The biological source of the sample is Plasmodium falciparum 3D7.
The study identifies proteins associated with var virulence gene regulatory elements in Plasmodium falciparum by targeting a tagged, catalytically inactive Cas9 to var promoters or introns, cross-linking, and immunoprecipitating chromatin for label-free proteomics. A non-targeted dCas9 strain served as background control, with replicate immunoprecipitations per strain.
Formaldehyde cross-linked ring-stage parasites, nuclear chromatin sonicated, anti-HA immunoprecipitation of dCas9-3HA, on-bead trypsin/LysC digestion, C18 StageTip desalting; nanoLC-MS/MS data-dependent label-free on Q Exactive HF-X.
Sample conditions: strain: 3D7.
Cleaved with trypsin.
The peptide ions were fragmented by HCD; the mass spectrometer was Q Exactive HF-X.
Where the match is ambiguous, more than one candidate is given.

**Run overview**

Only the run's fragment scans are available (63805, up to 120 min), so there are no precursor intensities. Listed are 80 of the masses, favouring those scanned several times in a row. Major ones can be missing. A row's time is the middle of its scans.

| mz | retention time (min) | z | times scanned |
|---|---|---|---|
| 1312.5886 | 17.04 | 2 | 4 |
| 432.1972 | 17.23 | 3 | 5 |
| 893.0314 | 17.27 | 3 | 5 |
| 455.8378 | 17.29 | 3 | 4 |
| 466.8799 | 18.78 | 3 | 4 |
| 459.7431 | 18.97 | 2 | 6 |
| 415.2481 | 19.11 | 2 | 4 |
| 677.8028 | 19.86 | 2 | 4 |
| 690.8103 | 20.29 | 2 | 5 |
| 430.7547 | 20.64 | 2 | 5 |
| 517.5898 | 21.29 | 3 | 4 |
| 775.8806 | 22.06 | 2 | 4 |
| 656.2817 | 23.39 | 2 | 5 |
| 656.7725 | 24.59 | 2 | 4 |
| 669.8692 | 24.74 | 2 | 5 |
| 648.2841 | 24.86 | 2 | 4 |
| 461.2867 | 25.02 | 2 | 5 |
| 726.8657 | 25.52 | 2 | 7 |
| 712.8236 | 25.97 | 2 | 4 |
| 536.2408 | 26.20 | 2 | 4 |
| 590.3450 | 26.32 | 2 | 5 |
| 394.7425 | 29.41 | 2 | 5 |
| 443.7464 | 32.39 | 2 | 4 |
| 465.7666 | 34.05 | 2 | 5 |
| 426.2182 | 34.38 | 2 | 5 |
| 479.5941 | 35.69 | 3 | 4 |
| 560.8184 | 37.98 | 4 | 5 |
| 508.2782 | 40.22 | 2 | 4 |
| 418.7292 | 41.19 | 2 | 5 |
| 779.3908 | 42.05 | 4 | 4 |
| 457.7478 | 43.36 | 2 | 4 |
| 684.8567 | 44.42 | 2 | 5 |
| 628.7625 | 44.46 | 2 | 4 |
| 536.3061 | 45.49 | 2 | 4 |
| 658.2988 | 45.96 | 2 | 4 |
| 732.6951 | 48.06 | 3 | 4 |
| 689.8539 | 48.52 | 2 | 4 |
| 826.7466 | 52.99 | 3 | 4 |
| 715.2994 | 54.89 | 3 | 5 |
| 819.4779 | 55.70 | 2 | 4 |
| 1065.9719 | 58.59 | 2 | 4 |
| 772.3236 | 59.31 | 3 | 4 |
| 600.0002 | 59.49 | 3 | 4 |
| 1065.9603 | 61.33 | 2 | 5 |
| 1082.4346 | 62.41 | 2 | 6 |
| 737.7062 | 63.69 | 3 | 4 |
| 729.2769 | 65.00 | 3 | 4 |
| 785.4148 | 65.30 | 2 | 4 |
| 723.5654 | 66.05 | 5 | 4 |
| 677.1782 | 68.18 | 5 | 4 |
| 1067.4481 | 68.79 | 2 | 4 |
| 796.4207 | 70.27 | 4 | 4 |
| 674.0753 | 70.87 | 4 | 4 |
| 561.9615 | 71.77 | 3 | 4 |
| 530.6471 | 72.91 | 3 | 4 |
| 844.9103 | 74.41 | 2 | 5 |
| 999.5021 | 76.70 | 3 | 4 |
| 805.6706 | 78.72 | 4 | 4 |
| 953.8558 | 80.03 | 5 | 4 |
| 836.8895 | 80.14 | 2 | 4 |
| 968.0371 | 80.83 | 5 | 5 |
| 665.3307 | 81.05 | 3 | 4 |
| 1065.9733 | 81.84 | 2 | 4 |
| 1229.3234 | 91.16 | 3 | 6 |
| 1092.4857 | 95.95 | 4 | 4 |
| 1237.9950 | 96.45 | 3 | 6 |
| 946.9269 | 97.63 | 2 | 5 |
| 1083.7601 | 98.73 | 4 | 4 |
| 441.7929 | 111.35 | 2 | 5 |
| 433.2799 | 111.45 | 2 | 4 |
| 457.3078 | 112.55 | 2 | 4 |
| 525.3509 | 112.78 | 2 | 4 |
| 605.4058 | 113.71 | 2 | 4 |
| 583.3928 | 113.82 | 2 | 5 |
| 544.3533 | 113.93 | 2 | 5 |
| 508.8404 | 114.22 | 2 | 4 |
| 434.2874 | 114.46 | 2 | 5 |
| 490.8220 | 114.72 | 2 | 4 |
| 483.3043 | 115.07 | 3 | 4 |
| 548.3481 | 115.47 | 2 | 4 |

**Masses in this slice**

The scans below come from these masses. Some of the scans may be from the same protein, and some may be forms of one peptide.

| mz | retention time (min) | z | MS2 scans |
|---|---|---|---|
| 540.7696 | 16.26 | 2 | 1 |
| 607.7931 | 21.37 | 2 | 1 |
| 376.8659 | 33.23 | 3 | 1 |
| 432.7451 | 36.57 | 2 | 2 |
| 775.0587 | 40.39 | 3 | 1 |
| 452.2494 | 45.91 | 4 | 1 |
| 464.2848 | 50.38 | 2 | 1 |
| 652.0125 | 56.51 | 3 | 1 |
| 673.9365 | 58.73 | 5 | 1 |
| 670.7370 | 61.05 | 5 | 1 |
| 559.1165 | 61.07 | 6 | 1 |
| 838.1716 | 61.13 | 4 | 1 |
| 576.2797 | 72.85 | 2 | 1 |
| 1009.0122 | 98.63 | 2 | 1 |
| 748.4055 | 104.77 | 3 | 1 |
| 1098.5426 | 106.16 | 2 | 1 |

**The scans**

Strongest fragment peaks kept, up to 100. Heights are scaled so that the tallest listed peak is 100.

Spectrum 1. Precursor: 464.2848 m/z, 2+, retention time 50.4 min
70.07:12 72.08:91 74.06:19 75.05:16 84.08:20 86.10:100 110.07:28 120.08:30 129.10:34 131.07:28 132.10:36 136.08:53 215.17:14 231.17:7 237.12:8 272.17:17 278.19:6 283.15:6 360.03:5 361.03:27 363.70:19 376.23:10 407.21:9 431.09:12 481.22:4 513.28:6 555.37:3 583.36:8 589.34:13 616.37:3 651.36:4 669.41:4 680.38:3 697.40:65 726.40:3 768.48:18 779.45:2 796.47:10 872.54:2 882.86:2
Peak annotations: y1 +L at 132.10; y2 +V at 231.17; b5 at 583.36; b6 +N at 697.40; b7 +V at 796.47; b7-NH3 at 779.45; a5 at 555.37; a6 at 669.41; a7 at 768.48; int RELN at 513.28; immonium V at 72.08; immonium L/I at 86.10
Interpretation: AIRELNVL (strong, 85%)

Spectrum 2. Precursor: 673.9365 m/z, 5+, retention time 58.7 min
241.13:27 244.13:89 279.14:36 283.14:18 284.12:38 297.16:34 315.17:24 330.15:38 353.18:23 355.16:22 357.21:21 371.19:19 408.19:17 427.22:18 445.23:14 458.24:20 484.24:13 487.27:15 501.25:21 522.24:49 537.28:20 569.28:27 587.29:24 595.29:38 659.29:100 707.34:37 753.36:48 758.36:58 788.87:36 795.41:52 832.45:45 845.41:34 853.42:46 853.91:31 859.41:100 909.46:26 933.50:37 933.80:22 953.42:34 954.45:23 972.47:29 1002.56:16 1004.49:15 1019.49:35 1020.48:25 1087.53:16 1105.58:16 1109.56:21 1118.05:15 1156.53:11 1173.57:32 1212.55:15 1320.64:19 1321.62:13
Peak annotations: y3 +NM[Oxidation]K at 408.19; y4 +N at 522.24; y5 +H at 659.29; y5++ at 330.15; y6 +V at 758.36; y7 +T at 859.41; y10 +SNI at 1173.57; y10++ at 587.29; y11 +F at 1320.64; y23+++ at 909.46; b3 +IDK at 357.21; b5 +PD at 569.28; b15++ at 853.42; y4-CH4SO at 458.24; y5-CH4SO at 595.29; y7-CH4SO at 795.41; y10-NH3 at 1156.53; int PDA at 284.12; int SNI-H2O at 297.16; int SNI at 315.17; int PDAA at 355.16
Interpretation: IDKPDAASEDELRQHLNLFSNITVHNNM[Oxidation]K (strong, 90%)

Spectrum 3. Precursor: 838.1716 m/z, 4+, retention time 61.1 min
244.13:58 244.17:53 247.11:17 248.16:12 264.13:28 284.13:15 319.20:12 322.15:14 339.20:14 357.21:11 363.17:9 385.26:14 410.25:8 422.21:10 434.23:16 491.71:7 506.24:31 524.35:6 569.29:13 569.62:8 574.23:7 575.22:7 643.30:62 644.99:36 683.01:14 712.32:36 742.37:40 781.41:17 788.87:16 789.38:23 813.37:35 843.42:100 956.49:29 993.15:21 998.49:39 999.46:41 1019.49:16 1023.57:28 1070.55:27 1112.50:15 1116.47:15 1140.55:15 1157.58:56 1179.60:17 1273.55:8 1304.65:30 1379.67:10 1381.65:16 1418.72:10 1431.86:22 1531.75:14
Against scan 2, this peptide measures about 15.99 Da lighter. Recurring here: scan 2's b3 and b5. Moved by the same mass, divided by the ion's charge: scan 2's y4 to 506.24, y5 to 643.30, y5++ to 322.15, y6 to 742.37, y7 to 843.42.
Peak annotations: y4 at 506.24; y5 +H at 643.30; y5++ at 322.15; y6 +V at 742.37; y7 +T at 843.42; y7++ at 422.21; y8 +I at 956.49; y9 +N at 1070.55; y10 +S at 1157.58; y11 +F at 1304.65; y13 +NL at 1531.75; y26+++ at 998.49; b3 +IDK at 357.21; b5 +PD at 569.29; b17+++ at 644.99; b20++ +LFS at 1140.55; y6-NH3++ at 363.17; b3-H2O at 339.20; int DK at 244.13; int PDA at 284.13
Interpretation: IDKPDAASEDELRQHLNLFSNITVHNNMK (strong, 90%)

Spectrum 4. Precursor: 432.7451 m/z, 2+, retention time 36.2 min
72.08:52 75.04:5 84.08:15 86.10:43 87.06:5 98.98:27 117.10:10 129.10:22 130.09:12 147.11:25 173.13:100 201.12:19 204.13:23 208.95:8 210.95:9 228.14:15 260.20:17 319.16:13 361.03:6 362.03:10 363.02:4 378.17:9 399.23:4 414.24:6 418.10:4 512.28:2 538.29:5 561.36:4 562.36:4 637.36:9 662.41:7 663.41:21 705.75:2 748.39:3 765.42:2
Peak annotations: y1 +K at 147.11; y2 +I at 260.20; y4 +YD at 538.29; y5 +V at 637.36; y6 +Q at 765.42; b2 +VQ at 228.14; y1-H2O at 129.10; y1-NH3 at 130.09; y6-NH3 at 748.39; int VYD at 378.17; immonium V at 72.08; immonium K-NH3 at 84.08; immonium L/I at 86.10
Interpretation: VQVYDIK (very strong, 99%)

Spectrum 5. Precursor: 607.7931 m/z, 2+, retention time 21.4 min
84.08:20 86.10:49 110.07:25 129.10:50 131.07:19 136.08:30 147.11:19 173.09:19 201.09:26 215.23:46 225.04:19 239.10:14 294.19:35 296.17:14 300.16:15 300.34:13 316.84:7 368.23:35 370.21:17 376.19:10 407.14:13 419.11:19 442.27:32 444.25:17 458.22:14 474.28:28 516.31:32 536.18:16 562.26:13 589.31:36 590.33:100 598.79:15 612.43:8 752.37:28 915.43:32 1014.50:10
Peak annotations: y4 at 474.28; y5 +D at 589.31; y6 +Y at 752.37; y7 +Y at 915.43; y7++ at 458.22; y8 +V at 1014.50; b2 +EA at 201.09; b3 +V at 300.16; a2 at 173.09; p-H2O++ at 598.79; immonium K-NH3 at 84.08; immonium Y at 136.08
Interpretation: EAVYYDKGNR (very strong, 99%)

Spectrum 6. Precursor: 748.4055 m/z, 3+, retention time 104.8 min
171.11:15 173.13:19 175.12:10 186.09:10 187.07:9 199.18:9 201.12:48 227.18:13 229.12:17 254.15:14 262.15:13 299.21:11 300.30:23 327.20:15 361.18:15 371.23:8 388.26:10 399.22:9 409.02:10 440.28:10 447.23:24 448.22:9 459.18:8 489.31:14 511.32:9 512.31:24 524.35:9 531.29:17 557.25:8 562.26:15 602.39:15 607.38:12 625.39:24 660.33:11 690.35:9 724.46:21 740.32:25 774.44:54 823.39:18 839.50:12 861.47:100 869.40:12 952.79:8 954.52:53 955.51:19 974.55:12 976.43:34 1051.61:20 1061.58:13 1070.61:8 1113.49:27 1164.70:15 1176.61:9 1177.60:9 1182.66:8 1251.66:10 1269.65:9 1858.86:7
Peak annotations: y3 +QLK at 388.26; y4 +T at 489.31; y5 +L at 602.39; y7 +GD at 774.44; y8 +S at 861.47; y9 +L at 974.55; y10 +S at 1061.58; y10++ at 531.29; y11 +D at 1176.61; b4 at 399.22; b5 +L at 512.31; b6 +L at 625.39; b7 +V at 724.46; b8 +D at 839.50; b9 +D at 954.52; b12 +IDS at 1269.65; y3-NH3 at 371.23; b6-H2O at 607.38; b12-H2O at 1251.66; a2 at 171.11; int SL-CO at 173.13; int LL-CO at 199.18; int SL at 201.12; int LL at 227.18; int DI at 229.12
Interpretation: TPSLLLVDDIDSLSGDLTQLK (very strong, 98%)

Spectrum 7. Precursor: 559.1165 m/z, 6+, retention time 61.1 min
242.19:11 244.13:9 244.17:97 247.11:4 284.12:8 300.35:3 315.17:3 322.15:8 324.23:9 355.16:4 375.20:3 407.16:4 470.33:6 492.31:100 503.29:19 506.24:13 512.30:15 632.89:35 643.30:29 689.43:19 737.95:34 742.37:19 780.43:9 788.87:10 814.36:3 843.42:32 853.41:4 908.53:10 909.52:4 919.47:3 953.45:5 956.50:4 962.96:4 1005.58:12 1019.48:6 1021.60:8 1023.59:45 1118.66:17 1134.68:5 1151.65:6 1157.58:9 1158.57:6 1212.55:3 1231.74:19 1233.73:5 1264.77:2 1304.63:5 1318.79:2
Same neutral mass as scan 3, at another charge and at about the same time. Shared peaks include scan 3's y4, y5, y5++, y6, y7, y8, y10 and y11.
Peak annotations: y4 at 506.24; y5 +H at 643.30; y5++ at 322.15; y6 +V at 742.37; y7 +T at 843.42; y8 +I at 956.50; y10 +SN at 1157.58; y11 +F at 1304.63; b15++ at 853.41
Interpretation: IDKPDAASEDELRQHLNLFSNITVHNNMK (strong, 90%)

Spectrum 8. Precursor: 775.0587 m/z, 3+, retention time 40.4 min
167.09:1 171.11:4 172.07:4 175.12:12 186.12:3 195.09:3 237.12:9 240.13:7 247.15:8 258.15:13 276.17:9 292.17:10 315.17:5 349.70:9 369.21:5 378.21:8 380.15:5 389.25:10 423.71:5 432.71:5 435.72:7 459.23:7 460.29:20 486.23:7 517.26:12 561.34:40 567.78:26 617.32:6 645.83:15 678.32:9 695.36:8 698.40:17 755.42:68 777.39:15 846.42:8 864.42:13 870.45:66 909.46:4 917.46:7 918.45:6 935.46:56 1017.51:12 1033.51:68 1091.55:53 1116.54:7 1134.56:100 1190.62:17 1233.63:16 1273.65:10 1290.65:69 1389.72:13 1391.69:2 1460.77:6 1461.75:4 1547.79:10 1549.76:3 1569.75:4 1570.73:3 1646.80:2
Peak annotations: none made
Interpretation: unknown

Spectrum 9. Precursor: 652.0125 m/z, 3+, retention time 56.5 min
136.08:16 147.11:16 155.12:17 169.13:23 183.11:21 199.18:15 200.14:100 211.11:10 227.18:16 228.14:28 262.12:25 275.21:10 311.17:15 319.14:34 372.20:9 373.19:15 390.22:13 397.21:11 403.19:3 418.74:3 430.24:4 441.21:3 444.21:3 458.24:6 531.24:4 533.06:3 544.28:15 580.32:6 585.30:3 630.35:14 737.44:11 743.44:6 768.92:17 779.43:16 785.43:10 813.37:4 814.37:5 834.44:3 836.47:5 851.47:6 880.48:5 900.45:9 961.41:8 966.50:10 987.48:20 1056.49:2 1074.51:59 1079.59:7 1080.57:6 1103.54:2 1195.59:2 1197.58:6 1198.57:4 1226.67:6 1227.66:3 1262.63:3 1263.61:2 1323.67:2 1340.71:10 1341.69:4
Peak annotations: y1 +K at 147.11; y2 +K at 275.21; y6 at 737.44; y7 +N at 851.47; y8 +D at 966.50; y9 +L at 1079.59; y10 +F at 1226.67; y11 +N at 1340.71; y13++ +PV at 768.92; b2 +FN at 262.12; b3 +G at 319.14; b10 at 1103.54; y7-NH3 at 834.44; y11-NH3 at 1323.67; int PVN at 311.17; int PVNF at 458.24
Interpretation: FNGVPVNFLDNPHIDKK (very strong, 99%)
Another precursor seems to contribute: NLSSDLQFYSK [z=2] - b2 at 228.14; y3 at 397.21; y4 at 544.28; y6 at 785.43; y7 at 900.45; y8 at 987.48; y9 at 1074.51

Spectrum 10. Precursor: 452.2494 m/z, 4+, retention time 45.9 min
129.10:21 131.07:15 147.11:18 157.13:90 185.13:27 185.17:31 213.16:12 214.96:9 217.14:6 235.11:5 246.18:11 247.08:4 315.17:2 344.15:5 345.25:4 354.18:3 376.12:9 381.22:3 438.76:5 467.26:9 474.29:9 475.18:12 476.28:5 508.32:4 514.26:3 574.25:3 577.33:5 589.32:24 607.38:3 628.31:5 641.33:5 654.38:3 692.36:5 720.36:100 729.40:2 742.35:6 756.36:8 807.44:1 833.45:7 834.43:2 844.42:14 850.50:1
Peak annotations: y1 +K at 147.11; y4 +TFL at 508.32; y5 +V at 607.38; y8++ +TDK at 476.28; b5 at 628.31; b6 +N at 742.35; y1-H2O at 129.10; b11-NH3++ at 641.33
Interpretation: IRDENNLTDKVTFLK (strong, 90%)

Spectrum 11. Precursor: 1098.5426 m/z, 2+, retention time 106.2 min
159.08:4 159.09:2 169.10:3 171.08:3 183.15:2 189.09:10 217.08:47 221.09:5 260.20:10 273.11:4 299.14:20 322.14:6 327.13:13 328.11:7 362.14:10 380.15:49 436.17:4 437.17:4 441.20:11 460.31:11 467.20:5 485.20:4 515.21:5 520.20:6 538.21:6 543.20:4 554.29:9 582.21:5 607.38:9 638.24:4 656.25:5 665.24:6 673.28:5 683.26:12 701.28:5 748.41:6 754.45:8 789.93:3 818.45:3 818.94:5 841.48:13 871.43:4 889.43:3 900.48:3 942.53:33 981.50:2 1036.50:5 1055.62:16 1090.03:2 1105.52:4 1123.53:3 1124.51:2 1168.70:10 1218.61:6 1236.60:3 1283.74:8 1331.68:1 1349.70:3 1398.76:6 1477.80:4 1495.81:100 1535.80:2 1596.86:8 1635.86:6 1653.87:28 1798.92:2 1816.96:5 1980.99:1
Peak annotations: y2 +IK at 260.20; y4 +SI at 460.31; y5 +F at 607.38; y6 +F at 754.45; y7 +S at 841.48; y8 +T at 942.53; y9 +I at 1055.62; y10 +L at 1168.70; y11 +D at 1283.74; y12 +D at 1398.76; y13 +P at 1495.81; y13++ at 748.41; y14 +T at 1596.86; y15 +G at 1653.87; y16 +Y at 1816.96; b2 +SE at 217.08; b3 +Y at 380.15; b4 +Y at 543.20; b6 +GT at 701.28; y13-H2O at 1477.80; y14-H2O++ at 789.93; y15-H2O at 1635.86; y15-NH3++ at 818.94; y16-H2O at 1798.92; y17-H2O++ at 981.50; b3-H2O at 362.14; a2 at 189.09; a4 at 515.21; p-NH3++ at 1090.03; int GT at 159.08; int YG at 221.09; int YY-CO at 299.14; int YGT at 322.14; int YY at 327.13; int PDDL at 441.20; int YYGT at 485.20
Interpretation: SEYYGTPDDLITSFFSIIK (very strong, 99%)

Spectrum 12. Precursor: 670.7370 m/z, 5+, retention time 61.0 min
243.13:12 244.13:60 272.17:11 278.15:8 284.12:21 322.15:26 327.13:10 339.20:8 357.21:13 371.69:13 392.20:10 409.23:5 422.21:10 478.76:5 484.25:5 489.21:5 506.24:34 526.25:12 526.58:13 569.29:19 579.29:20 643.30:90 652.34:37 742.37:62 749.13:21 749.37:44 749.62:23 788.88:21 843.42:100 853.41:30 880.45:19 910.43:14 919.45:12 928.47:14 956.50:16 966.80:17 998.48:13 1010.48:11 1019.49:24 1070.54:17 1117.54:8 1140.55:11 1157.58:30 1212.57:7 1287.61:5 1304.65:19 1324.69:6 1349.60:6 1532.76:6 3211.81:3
Same neutral mass as scan 7, in a different charge state and at about the same time. The peaks in common include that scan's y4, y5, y5++, y6, y7, y8, y10 and y11.
Peak annotations: y2 +MK at 278.15; y3 +N at 392.20; y4 +N at 506.24; y5 +H at 643.30; y5++ at 322.15; y6 +V at 742.37; y6++ at 371.69; y7 +T at 843.42; y7++ at 422.21; y8 +I at 956.50; y8++ at 478.76; y9 +N at 1070.54; y10 +S at 1157.58; y10++ at 579.29; y11 +F at 1304.65; y22+++ at 880.45; y26+++ at 998.48; b3 +IDK at 357.21; b5 +PD at 569.29; b15++ at 853.41; b20++ at 1140.55; y4-NH3 at 489.21; y11-NH3 at 1287.61; b3-H2O at 339.20; b9-NH3 at 910.43; int EL at 243.13; int DK at 244.13; int PDA at 284.12
Interpretation: IDKPDAASEDELRQHLNLFSNITVHNNMK (very strong, 99%)

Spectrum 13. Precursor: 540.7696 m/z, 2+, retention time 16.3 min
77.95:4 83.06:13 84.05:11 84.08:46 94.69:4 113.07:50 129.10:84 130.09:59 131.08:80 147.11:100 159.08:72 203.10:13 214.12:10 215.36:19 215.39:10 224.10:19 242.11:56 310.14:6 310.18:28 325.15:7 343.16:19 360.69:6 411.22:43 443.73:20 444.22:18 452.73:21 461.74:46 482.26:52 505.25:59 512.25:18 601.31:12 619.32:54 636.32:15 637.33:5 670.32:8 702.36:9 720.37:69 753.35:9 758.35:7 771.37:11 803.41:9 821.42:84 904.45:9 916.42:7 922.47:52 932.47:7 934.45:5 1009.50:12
Peak annotations: y1 +K at 147.11; y3 +TY at 411.22; y4 +A at 482.26; y5 +H at 619.32; y6 +T at 720.37; y6++ at 360.69; y7 +T at 821.42; y8 +T at 922.47; y8++ at 461.74; y9 +S at 1009.50; y9++ at 505.25; b2 +AS at 159.08; b7 at 670.32; b8 +T at 771.37; y1-H2O at 129.10; y1-NH3 at 130.09; y5-H2O at 601.31; y6-H2O at 702.36; y7-H2O at 803.41; y8-H2O at 904.45; y8-H2O++ at 452.73; b3-H2O at 242.11; b4-H2O at 343.16; b8-H2O at 753.35; b9-H2O at 916.42; a2 at 131.08; int TT at 203.10; immonium K-NH3 at 84.08
Interpretation: ASTTTHATYK (very strong, 99%)

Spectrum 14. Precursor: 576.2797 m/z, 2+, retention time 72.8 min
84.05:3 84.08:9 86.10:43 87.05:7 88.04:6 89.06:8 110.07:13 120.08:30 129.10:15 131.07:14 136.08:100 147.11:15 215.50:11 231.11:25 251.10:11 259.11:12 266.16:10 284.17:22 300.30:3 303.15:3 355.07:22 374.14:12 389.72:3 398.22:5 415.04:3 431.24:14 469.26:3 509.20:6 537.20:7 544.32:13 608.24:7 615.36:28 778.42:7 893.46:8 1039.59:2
Peak annotations: y1 +K at 147.11; y2 +H at 284.17; y3 +F at 431.24; y4 +L at 544.32; y5 +A at 615.36; y6 +Y at 778.42; y6++ at 389.72; y7 +D at 893.46; b2 +[Gln->pyro-Glu]-QF at 259.11; b3 +D at 374.14; b4 +Y at 537.20; b5 +A at 608.24; y1-H2O at 129.10; y2-H2O at 266.16; a1 at 84.05; a2 at 231.11; a4 at 509.20; int LFH at 398.22; int ALFH at 469.26; immonium K-NH3 at 84.08; immonium L/I at 86.10; immonium D at 88.04; immonium H at 110.07; immonium F at 120.08; immonium Y at 136.08
Interpretation: [Gln->pyro-Glu]-QFDYALFHK (very strong, 99%)

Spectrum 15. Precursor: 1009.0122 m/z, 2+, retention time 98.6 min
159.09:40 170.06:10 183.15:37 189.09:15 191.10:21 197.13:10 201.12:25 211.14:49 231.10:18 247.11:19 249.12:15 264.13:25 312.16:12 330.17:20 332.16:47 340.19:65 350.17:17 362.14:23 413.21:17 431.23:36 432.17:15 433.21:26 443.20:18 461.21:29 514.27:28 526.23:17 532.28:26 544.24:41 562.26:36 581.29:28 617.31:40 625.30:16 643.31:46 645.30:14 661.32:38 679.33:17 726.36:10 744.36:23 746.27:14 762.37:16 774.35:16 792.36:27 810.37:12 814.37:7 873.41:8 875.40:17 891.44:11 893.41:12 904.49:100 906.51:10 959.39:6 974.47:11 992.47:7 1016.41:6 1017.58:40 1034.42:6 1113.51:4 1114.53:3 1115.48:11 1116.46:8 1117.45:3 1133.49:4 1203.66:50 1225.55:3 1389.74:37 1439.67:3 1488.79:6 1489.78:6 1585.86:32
Peak annotations: y7 at 904.49; y8 +L at 1017.58; y9 +W at 1203.66; y10 +W at 1389.74; y11 +V at 1488.79; y12 +P at 1585.86; b2 +TS at 189.09; b4 +NE at 432.17; b7 +PVW at 814.37; immonium W at 159.09; y11 M+1 at 1489.78
Interpretation: TSNEPVWWLPIINEYR (strong, 90%)

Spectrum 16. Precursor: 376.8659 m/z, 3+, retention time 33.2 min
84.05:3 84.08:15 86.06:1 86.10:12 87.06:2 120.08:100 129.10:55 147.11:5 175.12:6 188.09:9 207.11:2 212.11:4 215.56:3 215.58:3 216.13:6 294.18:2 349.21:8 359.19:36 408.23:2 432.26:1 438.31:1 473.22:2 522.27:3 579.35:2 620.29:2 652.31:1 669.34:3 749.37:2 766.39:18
Peak annotations: y1 +K at 147.11; y2 +F at 294.18; y3 +N at 408.23; y4 +N at 522.27; y5 +F at 669.34; y6 +P at 766.39; y1-H2O at 129.10; y5-NH3 at 652.31; y6-NH3 at 749.37; a2 at 207.11; int SK at 216.13; int PFNN at 473.22; int PFNNF at 620.29; immonium K-NH3 at 84.08; immonium N at 87.06; immonium F at 120.08
Interpretation: FSKPFNNFK (very strong, 98%)

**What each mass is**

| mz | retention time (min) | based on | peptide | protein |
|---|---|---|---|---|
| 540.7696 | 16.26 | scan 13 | ASTTTHATYK | Rhoptry-associated protein 2 (Q8I484) |
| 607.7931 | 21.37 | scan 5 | EAVYYDKGNR | type I protein arginine methyltransferase (Q8ILK1) |
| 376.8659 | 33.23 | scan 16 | FSKPFNNFK | RNA-binding protein, putative (Q8IE18) |
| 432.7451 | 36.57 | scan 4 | VQVYDIK | LAP |
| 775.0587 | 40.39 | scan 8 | unassigned | - |
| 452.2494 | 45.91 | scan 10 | IRDENNLTDKVTFLK | type I protein arginine methyltransferase (Q8ILK1) |
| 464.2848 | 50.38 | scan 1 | AIRELNVL | Rhoptry-associated protein 2 (Q8I484) |
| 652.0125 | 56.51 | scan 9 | FNGVPVNFLDNPHIDKK | RNA-binding protein, putative (Q8IE18) |
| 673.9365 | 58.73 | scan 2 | IDKPDAASEDELRQHLNLFSNITVHNNM[Oxidation]K | Small GTP-binding protein sar1 (Q8I1S0) |
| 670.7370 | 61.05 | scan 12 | IDKPDAASEDELRQHLNLFSNITVHNNMK | Small GTP-binding protein sar1 (Q8I1S0) |
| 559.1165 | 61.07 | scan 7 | IDKPDAASEDELRQHLNLFSNITVHNNMK | Small GTP-binding protein sar1 (Q8I1S0) |
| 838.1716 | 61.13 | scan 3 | IDKPDAASEDELRQHLNLFSNITVHNNMK | Small GTP-binding protein sar1 (Q8I1S0) |
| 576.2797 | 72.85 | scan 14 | [Gln->pyro-Glu]-QFDYALFHK | Rhoptry-associated protein 2 (Q8I484) |
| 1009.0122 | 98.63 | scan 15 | TSNEPVWWLPIINEYR | LAP |
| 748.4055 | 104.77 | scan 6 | TPSLLLVDDIDSLSGDLTQLK | DnaJ homolog subfamily C member 16 (Q8IIR6) |
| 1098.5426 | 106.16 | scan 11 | SEYYGTPDDLITSFFSIIK | Rhoptry-associated protein 2 (Q8I484) |

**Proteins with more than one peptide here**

- Scans 1, 11, 13 and 14: 4 peptides of Rhoptry-associated protein 2 (PF3D7_0501600, Q8I484). These scans cover residues 173-182, 283-301, 314-322 and 391-398 of its 398 residues.
- Scans 4 and 15: 2 peptides of Leucine aminopeptidase (LAP, Q8IL11). These scans cover residues 112-118 and 519-534 of its 605 residues.
- Scans 5 and 10: 2 peptides of type I protein arginine methyltransferase (PF3D7_1426200, Q8ILK1). These scans cover residues 17-26 and 159-173 of its 401 residues.
- Scans 9 and 16: 2 peptides of RNA-binding protein, putative (PF3D7_1330800, Q8IE18). These scans cover residues 417-433 and 582-590 of its 596 residues.